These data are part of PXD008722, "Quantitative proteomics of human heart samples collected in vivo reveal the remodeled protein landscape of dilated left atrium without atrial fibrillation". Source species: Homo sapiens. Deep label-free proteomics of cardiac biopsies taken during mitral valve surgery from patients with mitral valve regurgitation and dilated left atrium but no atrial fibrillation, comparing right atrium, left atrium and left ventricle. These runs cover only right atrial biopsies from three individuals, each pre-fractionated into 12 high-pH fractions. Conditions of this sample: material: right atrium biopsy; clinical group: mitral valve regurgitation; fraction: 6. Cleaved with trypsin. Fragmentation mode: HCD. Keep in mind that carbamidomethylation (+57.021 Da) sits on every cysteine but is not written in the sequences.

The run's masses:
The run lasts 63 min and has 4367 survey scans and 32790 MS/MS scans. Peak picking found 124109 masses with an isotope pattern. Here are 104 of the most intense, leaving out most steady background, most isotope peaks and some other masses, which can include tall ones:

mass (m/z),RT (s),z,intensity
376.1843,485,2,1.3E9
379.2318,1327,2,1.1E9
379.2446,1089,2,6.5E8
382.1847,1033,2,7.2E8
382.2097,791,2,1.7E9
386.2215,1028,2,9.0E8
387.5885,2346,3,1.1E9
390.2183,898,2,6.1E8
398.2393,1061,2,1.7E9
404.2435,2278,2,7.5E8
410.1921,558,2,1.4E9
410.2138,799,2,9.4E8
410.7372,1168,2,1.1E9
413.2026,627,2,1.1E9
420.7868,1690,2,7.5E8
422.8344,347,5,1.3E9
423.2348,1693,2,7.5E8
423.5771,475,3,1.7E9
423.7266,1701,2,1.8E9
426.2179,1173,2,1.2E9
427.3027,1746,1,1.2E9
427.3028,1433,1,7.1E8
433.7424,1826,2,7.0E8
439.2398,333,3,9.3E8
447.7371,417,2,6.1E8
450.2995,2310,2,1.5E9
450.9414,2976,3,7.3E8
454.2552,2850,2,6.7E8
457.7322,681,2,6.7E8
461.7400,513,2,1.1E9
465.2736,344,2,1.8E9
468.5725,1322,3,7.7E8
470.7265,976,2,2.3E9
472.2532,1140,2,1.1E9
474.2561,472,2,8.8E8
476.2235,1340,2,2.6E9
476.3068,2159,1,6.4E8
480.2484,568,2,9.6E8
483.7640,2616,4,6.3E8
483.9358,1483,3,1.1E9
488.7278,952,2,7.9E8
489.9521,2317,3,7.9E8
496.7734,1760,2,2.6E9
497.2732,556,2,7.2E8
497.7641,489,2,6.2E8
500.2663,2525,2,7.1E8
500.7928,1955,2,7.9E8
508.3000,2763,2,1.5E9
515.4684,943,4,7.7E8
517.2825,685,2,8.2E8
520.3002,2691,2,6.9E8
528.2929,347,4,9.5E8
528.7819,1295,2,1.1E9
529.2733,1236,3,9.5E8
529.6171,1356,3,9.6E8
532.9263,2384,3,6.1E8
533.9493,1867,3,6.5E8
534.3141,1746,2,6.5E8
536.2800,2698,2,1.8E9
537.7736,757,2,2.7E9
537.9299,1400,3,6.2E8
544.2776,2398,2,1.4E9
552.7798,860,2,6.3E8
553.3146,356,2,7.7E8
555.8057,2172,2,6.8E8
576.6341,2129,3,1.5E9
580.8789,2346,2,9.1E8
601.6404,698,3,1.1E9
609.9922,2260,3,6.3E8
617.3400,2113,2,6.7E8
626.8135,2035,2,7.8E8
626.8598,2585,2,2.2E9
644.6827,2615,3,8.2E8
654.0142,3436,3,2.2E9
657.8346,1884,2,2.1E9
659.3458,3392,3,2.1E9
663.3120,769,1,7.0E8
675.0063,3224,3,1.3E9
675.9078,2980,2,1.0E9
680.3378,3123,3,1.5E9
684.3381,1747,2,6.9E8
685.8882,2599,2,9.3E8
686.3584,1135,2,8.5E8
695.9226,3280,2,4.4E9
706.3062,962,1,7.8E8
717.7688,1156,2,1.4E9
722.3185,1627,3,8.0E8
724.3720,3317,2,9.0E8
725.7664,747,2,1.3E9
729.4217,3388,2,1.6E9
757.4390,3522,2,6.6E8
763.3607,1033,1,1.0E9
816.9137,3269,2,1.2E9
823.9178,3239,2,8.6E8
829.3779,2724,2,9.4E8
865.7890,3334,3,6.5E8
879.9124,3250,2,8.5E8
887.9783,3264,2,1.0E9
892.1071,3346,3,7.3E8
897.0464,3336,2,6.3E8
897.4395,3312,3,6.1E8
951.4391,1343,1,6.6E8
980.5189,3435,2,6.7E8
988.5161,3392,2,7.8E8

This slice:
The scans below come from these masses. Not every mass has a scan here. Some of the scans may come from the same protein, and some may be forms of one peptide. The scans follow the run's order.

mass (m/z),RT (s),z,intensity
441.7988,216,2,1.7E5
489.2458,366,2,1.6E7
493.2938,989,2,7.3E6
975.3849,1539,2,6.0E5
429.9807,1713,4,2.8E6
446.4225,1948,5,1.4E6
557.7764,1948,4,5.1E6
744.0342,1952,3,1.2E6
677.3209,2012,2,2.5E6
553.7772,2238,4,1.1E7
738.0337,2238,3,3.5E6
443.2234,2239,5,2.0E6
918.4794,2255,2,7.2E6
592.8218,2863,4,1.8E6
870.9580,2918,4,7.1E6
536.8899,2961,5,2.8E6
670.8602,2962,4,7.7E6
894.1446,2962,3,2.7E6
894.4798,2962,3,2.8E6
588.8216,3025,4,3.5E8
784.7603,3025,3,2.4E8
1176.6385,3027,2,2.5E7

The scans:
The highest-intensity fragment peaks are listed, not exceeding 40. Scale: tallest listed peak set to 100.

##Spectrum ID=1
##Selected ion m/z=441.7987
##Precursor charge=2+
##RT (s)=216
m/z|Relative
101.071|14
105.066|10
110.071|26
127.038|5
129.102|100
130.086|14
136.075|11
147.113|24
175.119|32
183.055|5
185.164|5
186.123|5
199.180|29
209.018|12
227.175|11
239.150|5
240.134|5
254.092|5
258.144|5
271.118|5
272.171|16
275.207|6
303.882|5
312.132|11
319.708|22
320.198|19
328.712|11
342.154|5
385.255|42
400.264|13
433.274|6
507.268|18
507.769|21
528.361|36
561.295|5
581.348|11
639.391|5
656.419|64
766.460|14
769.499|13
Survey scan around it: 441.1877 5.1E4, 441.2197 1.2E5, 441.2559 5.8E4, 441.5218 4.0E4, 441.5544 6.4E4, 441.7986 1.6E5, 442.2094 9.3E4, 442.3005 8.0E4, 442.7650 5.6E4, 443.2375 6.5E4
Likeliest peptide: ILQKKPR (almost certain, 99%)
Protein: Myopalladin (MYPN, Q86TC9) (or a close relative)
Peak identities: 101.071 (imm(Q)) | 175.119 (y1) | 199.180 (a2) | 227.175 (b2) | 272.171 (y2) | 320.198 (y5-NH3^2) | 328.712 (y5^2) | 385.255 (y6^2) | 400.264 (y3) | 528.361 (y4) | 639.391 (y5-NH3) | 656.419 (y5) | 769.499 (y6)

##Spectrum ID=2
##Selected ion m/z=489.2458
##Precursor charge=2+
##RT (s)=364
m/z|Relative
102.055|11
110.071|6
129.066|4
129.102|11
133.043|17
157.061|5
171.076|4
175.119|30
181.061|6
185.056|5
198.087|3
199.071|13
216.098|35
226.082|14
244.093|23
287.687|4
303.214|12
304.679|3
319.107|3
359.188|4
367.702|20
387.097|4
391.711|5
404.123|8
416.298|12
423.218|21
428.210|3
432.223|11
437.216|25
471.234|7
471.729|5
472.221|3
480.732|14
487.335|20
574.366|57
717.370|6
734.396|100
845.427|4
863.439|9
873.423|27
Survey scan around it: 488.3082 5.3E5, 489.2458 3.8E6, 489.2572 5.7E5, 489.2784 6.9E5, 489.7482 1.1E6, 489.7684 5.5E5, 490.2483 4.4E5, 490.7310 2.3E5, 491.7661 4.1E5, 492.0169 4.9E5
Likeliest peptide: NECSAIKR (almost certain, 99%)
Protein: Histone-lysine N-methyltransferase SMYD1 (SMYD1, Q8NB12)
Peak identities: 102.055 (imm(E)) | 133.043 (imm(C(cam))) | 175.119 (y1) | 216.098 (a2) | 226.082 (b2-H2O) | 244.093 (b2) | 287.687 (y5^2) | 303.214 (y2) | 319.107 (internal CSA) | 359.188 (y6-NH3^2) | 367.702 (y6^2) | 387.097 (b3-NH3) | 404.123 (b3) | 416.298 (y3) | 423.218 (y7-H2O^2) | 432.223 (y7^2) | 480.732 (parent-NH3^2) | 487.335 (y4) | 574.366 (y5) | 717.370 (y6-NH3) | 734.396 (y6) | 845.427 (y7-H2O) | 863.439 (y7)

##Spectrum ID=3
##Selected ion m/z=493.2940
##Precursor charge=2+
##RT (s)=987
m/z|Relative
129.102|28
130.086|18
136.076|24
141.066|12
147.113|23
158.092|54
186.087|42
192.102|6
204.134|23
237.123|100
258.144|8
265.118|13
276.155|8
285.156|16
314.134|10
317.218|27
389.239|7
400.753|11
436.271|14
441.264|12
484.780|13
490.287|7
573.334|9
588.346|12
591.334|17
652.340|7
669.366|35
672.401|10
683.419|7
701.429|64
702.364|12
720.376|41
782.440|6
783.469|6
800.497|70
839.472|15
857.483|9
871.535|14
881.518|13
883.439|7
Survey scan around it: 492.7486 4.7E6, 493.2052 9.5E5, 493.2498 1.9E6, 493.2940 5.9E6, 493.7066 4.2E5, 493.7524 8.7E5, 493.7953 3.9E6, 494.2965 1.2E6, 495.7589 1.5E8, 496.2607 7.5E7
Likeliest peptide: NAVIRDLGK (almost certain, 99%)
Protein: Myopalladin (MYPN, Q86TC9)
Peak identities: 129.102 (y1-H2O) | 130.086 (y1-NH3) | 147.113 (y1) | 158.092 (a2) | 186.087 (b2) | 204.134 (y2) | 285.156 (b3) | 317.218 (y3) | 400.753 (y7^2) | 436.271 (y8^2) | 484.780 (parent-NH3^2) | 588.346 (y5) | 652.340 (b6-NH3) | 669.366 (b6) | 683.419 (y6-H2O) | 701.429 (y6) | 783.469 (y7-NH3) | 800.497 (y7) | 839.472 (b8) | 871.535 (y8)
Apparently also in the isolation window: TYETTLEK/2 at m/z 492.75, with 265.118 (b2) | 276.155 (y2) | 389.239 (y3) | 490.287 (y4) | 591.334 (y5) | 720.376 (y6) | 883.439 (y7)

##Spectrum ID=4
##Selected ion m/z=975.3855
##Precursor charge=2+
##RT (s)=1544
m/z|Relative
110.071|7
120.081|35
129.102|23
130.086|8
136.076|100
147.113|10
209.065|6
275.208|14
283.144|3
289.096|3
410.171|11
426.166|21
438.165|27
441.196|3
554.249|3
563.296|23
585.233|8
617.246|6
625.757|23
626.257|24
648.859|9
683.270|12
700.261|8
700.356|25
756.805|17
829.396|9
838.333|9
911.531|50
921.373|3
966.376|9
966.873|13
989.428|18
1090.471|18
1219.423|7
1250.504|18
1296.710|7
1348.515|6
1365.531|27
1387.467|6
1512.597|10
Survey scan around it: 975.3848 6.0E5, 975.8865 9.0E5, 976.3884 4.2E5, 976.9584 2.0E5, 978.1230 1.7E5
Likeliest peptide: (-17.03)-QYYFDCTCEHCQKK (almost certain, 99%)
Protein: Histone-lysine N-methyltransferase SMYD1 (SMYD1, Q8NB12)
Peak identities: 110.071 (imm(H)) | 120.081 (imm(F)) | 129.102 (y1-H2O) | 130.086 (y1-NH3) | 136.076 (imm(Y)) | 147.113 (y1) | 275.208 (y2) | 289.096 (internal CQ) | 410.171 (a3) | 426.166 (internal YFD) | 438.165 (b3) | 554.249 (internal HCQK) | 563.296 (y4) | 585.233 (b4) | 617.246 (y9-NH3^2) | 625.757 (y9^2) | 626.257 (y9^2 13C) | 683.270 (y10^2) | 700.261 (b5) | 700.356 (y5) | 756.805 (y11^2) | 829.396 (y6) | 838.333 (y12^2) | 966.376 (parent-H2O^2) | 966.873 (parent-NH3^2) | 989.428 (y7) | 1090.471 (y8) | 1250.504 (y9) | 1348.515 (y10-NH3) | 1365.531 (y10) | 1387.467 (b10) | 1512.597 (y11)

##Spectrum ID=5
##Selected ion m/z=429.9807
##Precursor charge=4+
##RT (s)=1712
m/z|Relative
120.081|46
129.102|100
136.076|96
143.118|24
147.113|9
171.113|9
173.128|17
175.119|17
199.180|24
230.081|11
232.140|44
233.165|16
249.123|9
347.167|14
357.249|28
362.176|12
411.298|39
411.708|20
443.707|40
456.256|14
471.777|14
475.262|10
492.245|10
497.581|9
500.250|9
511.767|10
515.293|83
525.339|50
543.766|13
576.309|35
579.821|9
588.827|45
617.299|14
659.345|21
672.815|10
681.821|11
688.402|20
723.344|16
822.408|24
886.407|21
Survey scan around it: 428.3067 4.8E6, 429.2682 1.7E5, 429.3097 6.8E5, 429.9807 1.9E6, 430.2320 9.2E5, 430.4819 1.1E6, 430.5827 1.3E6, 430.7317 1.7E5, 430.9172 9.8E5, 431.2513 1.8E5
Likeliest peptide: LIKEFSIYM(+15.99)TKDGR (almost certain, 99%)
Protein: Aspartate aminotransferase, mitochondrial (GOT2, P00505)
Peak identities: 120.081 (imm(F)) | 136.076 (imm(Y)) | 175.119 (y1) | 199.180 (a2) | 232.140 (y2) | 347.167 (y3) | 362.176 (y6^2) | 411.708 (y7-CH4SO^2) | 443.707 (y7^2) | 475.262 (y4) | 492.245 (internal KEFS) | 497.581 (y12^3) | 500.250 (y8^2) | 511.767 (y9-CH4SO^2) | 543.766 (y9^2) | 576.309 (y5) | 617.299 (y10^2) | 659.345 (y6-CH4SO) | 672.815 (y11-H2O^2) | 681.821 (y11^2) | 723.344 (y6) | 822.408 (y7-CH4SO) | 886.407 (y7)

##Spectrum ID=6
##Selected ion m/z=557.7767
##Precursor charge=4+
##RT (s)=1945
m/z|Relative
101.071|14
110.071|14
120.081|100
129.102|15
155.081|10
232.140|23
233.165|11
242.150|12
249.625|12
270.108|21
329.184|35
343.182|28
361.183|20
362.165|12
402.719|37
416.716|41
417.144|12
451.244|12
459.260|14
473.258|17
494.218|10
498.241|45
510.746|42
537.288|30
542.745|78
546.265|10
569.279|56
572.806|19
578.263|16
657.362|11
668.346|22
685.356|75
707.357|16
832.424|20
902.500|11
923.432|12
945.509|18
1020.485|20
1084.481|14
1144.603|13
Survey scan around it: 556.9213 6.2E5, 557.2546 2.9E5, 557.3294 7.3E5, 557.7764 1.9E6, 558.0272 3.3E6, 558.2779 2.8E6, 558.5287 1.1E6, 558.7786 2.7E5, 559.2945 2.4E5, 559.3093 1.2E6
Likeliest peptide: FFRPHFLQAPGDM(+15.99)VAHEGR (almost certain, 99%)
Protein: Myopalladin (MYPN, Q86TC9)
Peak identities: 101.071 (imm(Q)) | 110.071 (imm(H)) | 120.081 (imm(F)) | 155.081 (internal PG) | 232.140 (y2) | 242.150 (internal LQ) | 249.625 (y4^2) | 270.108 (internal PGD) | 343.182 (b5^2) | 361.183 (y3) | 362.165 (y10^3) | 416.716 (b6^2) | 417.144 (internal PGDM(+15.99)) | 451.244 (b3) | 473.258 (b7^2) | 494.218 (y9^2) | 498.241 (y4) | 510.746 (y10-CH4SO^2) | 537.288 (b8^2) | 542.745 (y10^2) | 546.265 (y11-CH4SO^2) | 569.279 (y5) | 572.806 (b9^2) | 578.263 (y11^2) | 657.362 (a5) | 668.346 (y6) | 685.356 (b5) | 707.357 (b12^2) | 832.424 (b6) | 923.432 (y9-CH4SO) | 945.509 (b7) | 1020.485 (y10-CH4SO) | 1084.481 (y10) | 1144.603 (b9)

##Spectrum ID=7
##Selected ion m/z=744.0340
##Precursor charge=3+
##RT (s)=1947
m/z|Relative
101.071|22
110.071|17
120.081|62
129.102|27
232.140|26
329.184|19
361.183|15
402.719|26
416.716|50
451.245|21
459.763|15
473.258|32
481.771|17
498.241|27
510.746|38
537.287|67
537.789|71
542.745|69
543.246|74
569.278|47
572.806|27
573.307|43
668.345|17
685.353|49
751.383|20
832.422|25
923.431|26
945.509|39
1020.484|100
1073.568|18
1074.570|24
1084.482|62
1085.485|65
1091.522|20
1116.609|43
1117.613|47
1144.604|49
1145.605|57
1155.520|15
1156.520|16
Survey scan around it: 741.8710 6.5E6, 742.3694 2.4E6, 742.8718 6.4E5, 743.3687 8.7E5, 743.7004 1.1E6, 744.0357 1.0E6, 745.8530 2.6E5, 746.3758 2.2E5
Likeliest peptide: FFRPHFLQAPGDM(+15.99)VAHEGR at M+2 (more likely than not, 75%); FFRPHFLQAP(+15.99)GDMVAHEGR at M+2 (less likely, 25%)
The fragments leave the site open.
Protein: Myopalladin (MYPN, Q86TC9)
Peak identities (first sequence): 101.071 (imm(Q)) | 110.071 (imm(H)) | 120.081 (imm(F)) | 232.140 (y2) | 361.183 (y3) | 416.716 (b6^2) | 451.245 (b3) | 473.258 (b7^2) | 498.241 (y4) | 510.746 (y10-CH4SO^2) | 537.287 (b8^2) | 537.789 (b8^2 13C) | 542.745 (y10^2) | 543.246 (y10^2 13C) | 569.278 (y5) | 572.806 (b9^2) | 573.307 (b9^2 13C) | 668.345 (y6) | 685.353 (b5) | 751.383 (y7-CH4SO) | 832.422 (b6) | 923.431 (y9-CH4SO) | 945.509 (b7) | 1020.484 (y10-CH4SO) | 1073.568 (b8) | 1074.570 (b8 13C) | 1084.482 (y10) | 1085.485 (y10 13C) | 1091.522 (y11-CH4SO) | 1116.609 (a9) | 1117.613 (a9 13C) | 1144.604 (b9) | 1145.605 (b9 13C) | 1155.520 (y11) | 1156.520 (y11 13C)

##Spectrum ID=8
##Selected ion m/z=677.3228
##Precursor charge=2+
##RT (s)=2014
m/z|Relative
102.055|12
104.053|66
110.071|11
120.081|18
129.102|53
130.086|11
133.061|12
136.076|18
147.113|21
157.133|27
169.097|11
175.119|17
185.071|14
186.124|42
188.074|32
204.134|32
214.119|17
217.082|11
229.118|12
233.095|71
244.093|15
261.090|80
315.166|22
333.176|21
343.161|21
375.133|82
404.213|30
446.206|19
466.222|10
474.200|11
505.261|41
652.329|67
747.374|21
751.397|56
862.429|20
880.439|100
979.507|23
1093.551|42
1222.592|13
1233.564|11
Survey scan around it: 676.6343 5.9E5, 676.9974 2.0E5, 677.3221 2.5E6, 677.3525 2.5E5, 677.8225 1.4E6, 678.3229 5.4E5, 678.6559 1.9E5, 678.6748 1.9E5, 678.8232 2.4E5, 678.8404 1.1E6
Likeliest peptide: MENVEVFTAEGK (almost certain, 99%)
Protein: Histone-lysine N-methyltransferase SMYD1 (SMYD1, Q8NB12)
Peak identities: 102.055 (imm(E)) | 104.053 (imm(M)) | 120.081 (imm(F)) | 129.102 (y1-H2O) | 130.086 (y1-NH3) | 147.113 (y1) | 186.124 (y2-H2O) | 204.134 (y2) | 214.119 (internal NV) | 229.118 (internal VE) | 233.095 (a2) | 244.093 (internal EN) | 261.090 (b2) | 315.166 (y3-H2O) | 333.176 (y3) | 343.161 (internal ENV) | 375.133 (b3) | 404.213 (y4) | 446.206 (a4) | 474.200 (b4) | 505.261 (y5) | 652.329 (y6) | 751.397 (y7) | 862.429 (y8-H2O) | 880.439 (y8) | 979.507 (y9) | 1093.551 (y10) | 1222.592 (y11)

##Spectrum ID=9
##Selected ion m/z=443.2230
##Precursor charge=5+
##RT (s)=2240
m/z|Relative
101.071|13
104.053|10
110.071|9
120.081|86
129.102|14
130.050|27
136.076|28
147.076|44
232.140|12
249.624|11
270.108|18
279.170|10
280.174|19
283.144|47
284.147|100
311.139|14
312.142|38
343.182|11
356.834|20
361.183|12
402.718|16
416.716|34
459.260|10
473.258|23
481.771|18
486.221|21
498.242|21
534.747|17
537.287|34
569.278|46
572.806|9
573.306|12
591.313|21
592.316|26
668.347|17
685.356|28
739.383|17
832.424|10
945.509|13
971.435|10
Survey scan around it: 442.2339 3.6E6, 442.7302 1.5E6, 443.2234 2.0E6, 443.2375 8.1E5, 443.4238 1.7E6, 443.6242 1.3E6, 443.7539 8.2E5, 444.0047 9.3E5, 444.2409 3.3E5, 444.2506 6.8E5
Compared with scan 6, this peptide measures about 16.00 Da lighter. Recurring here: that scan's b8^2, b9^2, y2, y3, y4, y4^2, y5 and y6. Shifted by that mass, divided by the ion's charge: that scan's y9^2 to 486.221, y10^2 to 534.747, y10^3 to 356.834.
Likeliest peptide: FFRPHFLQAPGDMVAHEGR (almost certain, 99%)
Protein: Myopalladin (MYPN, Q86TC9)
Peak identities: 101.071 (imm(Q)) | 104.053 (imm(M)) | 110.071 (imm(H)) | 120.081 (imm(F)) | 232.140 (y2) | 249.624 (y4^2) | 270.108 (internal PGD) | 343.182 (b5^2) | 356.834 (y10^3) | 361.183 (y3) | 416.716 (b6^2) | 473.258 (b7^2) | 486.221 (y9^2) | 498.242 (y4) | 534.747 (y10^2) | 537.287 (b8^2) | 569.278 (y5) | 572.806 (b9^2) | 573.306 (b9^2 13C) | 668.347 (y6) | 685.356 (b5) | 832.424 (b6) | 945.509 (b7) | 971.435 (y9)

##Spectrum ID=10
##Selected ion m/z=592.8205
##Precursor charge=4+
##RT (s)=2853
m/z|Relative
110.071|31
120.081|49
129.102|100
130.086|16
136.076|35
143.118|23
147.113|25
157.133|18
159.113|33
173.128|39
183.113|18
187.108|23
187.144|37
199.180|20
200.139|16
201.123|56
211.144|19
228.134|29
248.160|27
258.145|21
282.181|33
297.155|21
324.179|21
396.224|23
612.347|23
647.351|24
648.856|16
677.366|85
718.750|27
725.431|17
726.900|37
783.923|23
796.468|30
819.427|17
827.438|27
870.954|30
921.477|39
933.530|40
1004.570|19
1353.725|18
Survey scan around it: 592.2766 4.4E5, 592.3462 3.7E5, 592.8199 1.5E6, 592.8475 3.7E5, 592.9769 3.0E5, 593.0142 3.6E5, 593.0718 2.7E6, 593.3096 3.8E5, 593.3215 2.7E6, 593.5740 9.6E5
Likeliest peptide: unidentified

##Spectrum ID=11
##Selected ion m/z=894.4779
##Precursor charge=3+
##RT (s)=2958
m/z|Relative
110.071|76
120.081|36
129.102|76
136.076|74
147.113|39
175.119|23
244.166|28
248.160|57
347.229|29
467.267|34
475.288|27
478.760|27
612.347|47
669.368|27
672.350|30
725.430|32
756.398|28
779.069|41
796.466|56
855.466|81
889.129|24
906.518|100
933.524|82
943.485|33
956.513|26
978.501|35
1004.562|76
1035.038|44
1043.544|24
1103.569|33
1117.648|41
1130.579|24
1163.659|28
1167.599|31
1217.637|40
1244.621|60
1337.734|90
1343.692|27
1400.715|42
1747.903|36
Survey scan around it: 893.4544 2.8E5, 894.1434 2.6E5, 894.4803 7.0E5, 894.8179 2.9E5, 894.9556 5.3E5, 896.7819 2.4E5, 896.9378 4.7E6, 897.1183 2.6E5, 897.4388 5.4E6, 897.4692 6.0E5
Likeliest peptide: DGRISVAGVTSSNVGYLAHAIHQVTK at M+1 (almost certain, 99%)
Protein: Aspartate aminotransferase, mitochondrial (GOT2, P00505)
Peak identities: 110.071 (imm(H)) | 129.102 (y1-H2O) | 136.076 (imm(Y)) | 147.113 (y1) | 248.160 (y2) | 347.229 (y3) | 467.267 (y8^2) | 475.288 (y4) | 478.760 (b10^2) | 612.347 (y5) | 669.368 (y12^2) | 672.350 (b14^2) | 725.430 (y6) | 756.398 (b8) | 796.466 (y7) | 855.466 (b9) | 933.524 (y8) | 956.513 (b10) | 978.501 (b20^2) | 1004.562 (y9) | 1035.038 (b21^2) | 1043.544 (b11) | 1103.569 (b22^2) | 1117.648 (y10) | 1130.579 (b12) | 1167.599 (b23^2) | 1244.621 (b13) | 1337.734 (y12) | 1343.692 (b14) | 1400.715 (b15) | 1747.903 (b18)

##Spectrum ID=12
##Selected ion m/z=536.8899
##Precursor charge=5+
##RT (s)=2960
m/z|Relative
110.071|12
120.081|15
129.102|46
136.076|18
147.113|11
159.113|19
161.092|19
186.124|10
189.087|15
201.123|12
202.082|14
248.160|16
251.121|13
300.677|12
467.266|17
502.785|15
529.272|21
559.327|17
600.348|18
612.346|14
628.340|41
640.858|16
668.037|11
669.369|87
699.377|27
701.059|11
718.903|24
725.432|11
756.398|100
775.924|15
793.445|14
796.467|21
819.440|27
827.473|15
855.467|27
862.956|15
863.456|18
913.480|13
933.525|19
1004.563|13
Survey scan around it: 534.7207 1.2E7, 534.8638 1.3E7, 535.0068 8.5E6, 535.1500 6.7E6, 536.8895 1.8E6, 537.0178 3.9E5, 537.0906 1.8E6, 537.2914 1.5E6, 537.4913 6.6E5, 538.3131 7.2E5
Likeliest peptide: DGRISVAGVTSSNVGYLAHAIHQVTK (almost certain, 99%)
Protein: Aspartate aminotransferase, mitochondrial (GOT2, P00505)
Peak identities: 110.071 (imm(H)) | 129.102 (y1-H2O) | 136.076 (imm(Y)) | 147.113 (y1) | 161.092 (internal TS-CO) | 189.087 (internal TS) | 201.123 (internal IS) | 202.082 (internal SN) | 248.160 (y2) | 467.266 (y8^2) | 502.785 (y9^2) | 529.272 (b5) | 559.327 (y10^2) | 600.348 (a6) | 612.346 (y5) | 628.340 (b6) | 640.858 (y11^2) | 669.369 (y12^2) | 699.377 (b7) | 718.903 (y13^2) | 725.432 (y6) | 756.398 (b8) | 775.924 (y14^2) | 796.467 (y7) | 819.440 (y15^2) | 827.473 (a9) | 855.467 (b9) | 862.956 (y16^2) | 863.456 (y16^2 13C) | 913.480 (y17^2) | 933.525 (y8) | 1004.563 (y9)

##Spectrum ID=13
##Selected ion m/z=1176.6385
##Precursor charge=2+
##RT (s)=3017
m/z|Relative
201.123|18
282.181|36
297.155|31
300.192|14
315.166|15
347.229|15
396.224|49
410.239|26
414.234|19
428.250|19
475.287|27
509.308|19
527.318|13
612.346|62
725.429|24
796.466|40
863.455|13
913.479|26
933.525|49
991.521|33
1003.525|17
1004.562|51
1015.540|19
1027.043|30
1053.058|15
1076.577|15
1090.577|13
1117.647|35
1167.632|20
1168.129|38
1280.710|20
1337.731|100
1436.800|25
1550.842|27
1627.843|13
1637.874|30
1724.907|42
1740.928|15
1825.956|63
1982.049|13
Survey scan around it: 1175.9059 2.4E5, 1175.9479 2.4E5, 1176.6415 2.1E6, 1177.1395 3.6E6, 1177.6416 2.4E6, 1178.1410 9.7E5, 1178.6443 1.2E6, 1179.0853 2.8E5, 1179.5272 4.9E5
Against scan 12, this peptide measures about 328.15 Da lighter. Recurring here: scan 12's y5, y6, y7, y8, y9 and y17^2. Moved by the same mass: scan 12's b5 to 201.123 (b2 here), b6 to 300.192 (b3 here), b8 to 428.250 (b5 here), b9 to 527.318 (b6 here).
Likeliest peptide: ISVAGVTSSNVGYLAHAIHQVTK (almost certain, 99%)
Protein: Aspartate aminotransferase, mitochondrial (GOT2, P00505)
Peak identities: 201.123 (b2) | 282.181 (b3-H2O) | 300.192 (b3) | 315.166 (internal SVAG) | 347.229 (y3) | 410.239 (b5-H2O) | 428.250 (b5) | 475.287 (y4) | 509.308 (b6-H2O) | 527.318 (b6) | 612.346 (y5) | 725.429 (y6) | 796.466 (y7) | 913.479 (y17^2) | 933.525 (y8) | 991.521 (y19^2) | 1003.525 (b20^2) | 1004.562 (y9) | 1015.540 (b11) | 1027.043 (y20^2) | 1053.058 (b21^2) | 1076.577 (y21^2) | 1117.647 (y10) | 1167.632 (parent-H2O^2) | 1168.129 (parent-NH3^2) | 1280.710 (y11) | 1337.731 (y12) | 1436.800 (y13) | 1550.842 (y14) | 1627.843 (b17) | 1637.874 (y15) | 1724.907 (y16) | 1740.928 (b18) | 1825.956 (y17) | 1982.049 (y19)

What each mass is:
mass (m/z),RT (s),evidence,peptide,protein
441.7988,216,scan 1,ILQKKPR,MYPN (or a close relative)
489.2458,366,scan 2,NECSAIKR,SMYD1
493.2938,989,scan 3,NAVIRDLGK,MYPN
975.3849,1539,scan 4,(-17.03)-QYYFDCTCEHCQKK,SMYD1
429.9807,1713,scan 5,LIKEFSIYM(+15.99)TKDGR,GOT2
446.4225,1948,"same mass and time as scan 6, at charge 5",FFRPHFLQAPGDM(+15.99)VAHEGR,MYPN
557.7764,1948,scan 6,FFRPHFLQAPGDM(+15.99)VAHEGR,MYPN
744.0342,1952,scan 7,FFRPHFLQAPGDM(+15.99)VAHEGR at M+2 (site uncertain),MYPN
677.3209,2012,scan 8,MENVEVFTAEGK,SMYD1
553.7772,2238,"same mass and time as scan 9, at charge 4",FFRPHFLQAPGDMVAHEGR,MYPN
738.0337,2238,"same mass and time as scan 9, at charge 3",FFRPHFLQAPGDMVAHEGR,MYPN
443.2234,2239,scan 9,FFRPHFLQAPGDMVAHEGR,MYPN
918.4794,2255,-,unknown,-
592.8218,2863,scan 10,unknown,-
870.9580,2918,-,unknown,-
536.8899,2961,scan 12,DGRISVAGVTSSNVGYLAHAIHQVTK,GOT2
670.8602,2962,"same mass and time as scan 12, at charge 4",DGRISVAGVTSSNVGYLAHAIHQVTK,GOT2
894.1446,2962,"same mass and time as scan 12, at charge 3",DGRISVAGVTSSNVGYLAHAIHQVTK,GOT2
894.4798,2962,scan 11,DGRISVAGVTSSNVGYLAHAIHQVTK at M+1,GOT2
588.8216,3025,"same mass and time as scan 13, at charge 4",ISVAGVTSSNVGYLAHAIHQVTK,GOT2
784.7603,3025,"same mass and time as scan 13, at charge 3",ISVAGVTSSNVGYLAHAIHQVTK,GOT2
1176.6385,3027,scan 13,ISVAGVTSSNVGYLAHAIHQVTK,GOT2

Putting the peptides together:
- Scans 1, 3, 6, 7 and 9: 3 peptides of Myopalladin (MYPN, Q86TC9). These scans cover residues 483-489, 881-889 and 1070-1088 of its 1320 residues. 1 of the peptides could also come from a close relative.
- Scans 2, 4 and 8: 3 peptides of Histone-lysine N-methyltransferase SMYD1 (SMYD1, Q8NB12). These scans cover residues 6-17, 88-95 and 269-282 of its 490 residues.
- Scans 5, 11, 12 and 13: 3 peptides of Aspartate aminotransferase, mitochondrial (GOT2, P00505). These scans cover residues 394-430 of its 430 residues.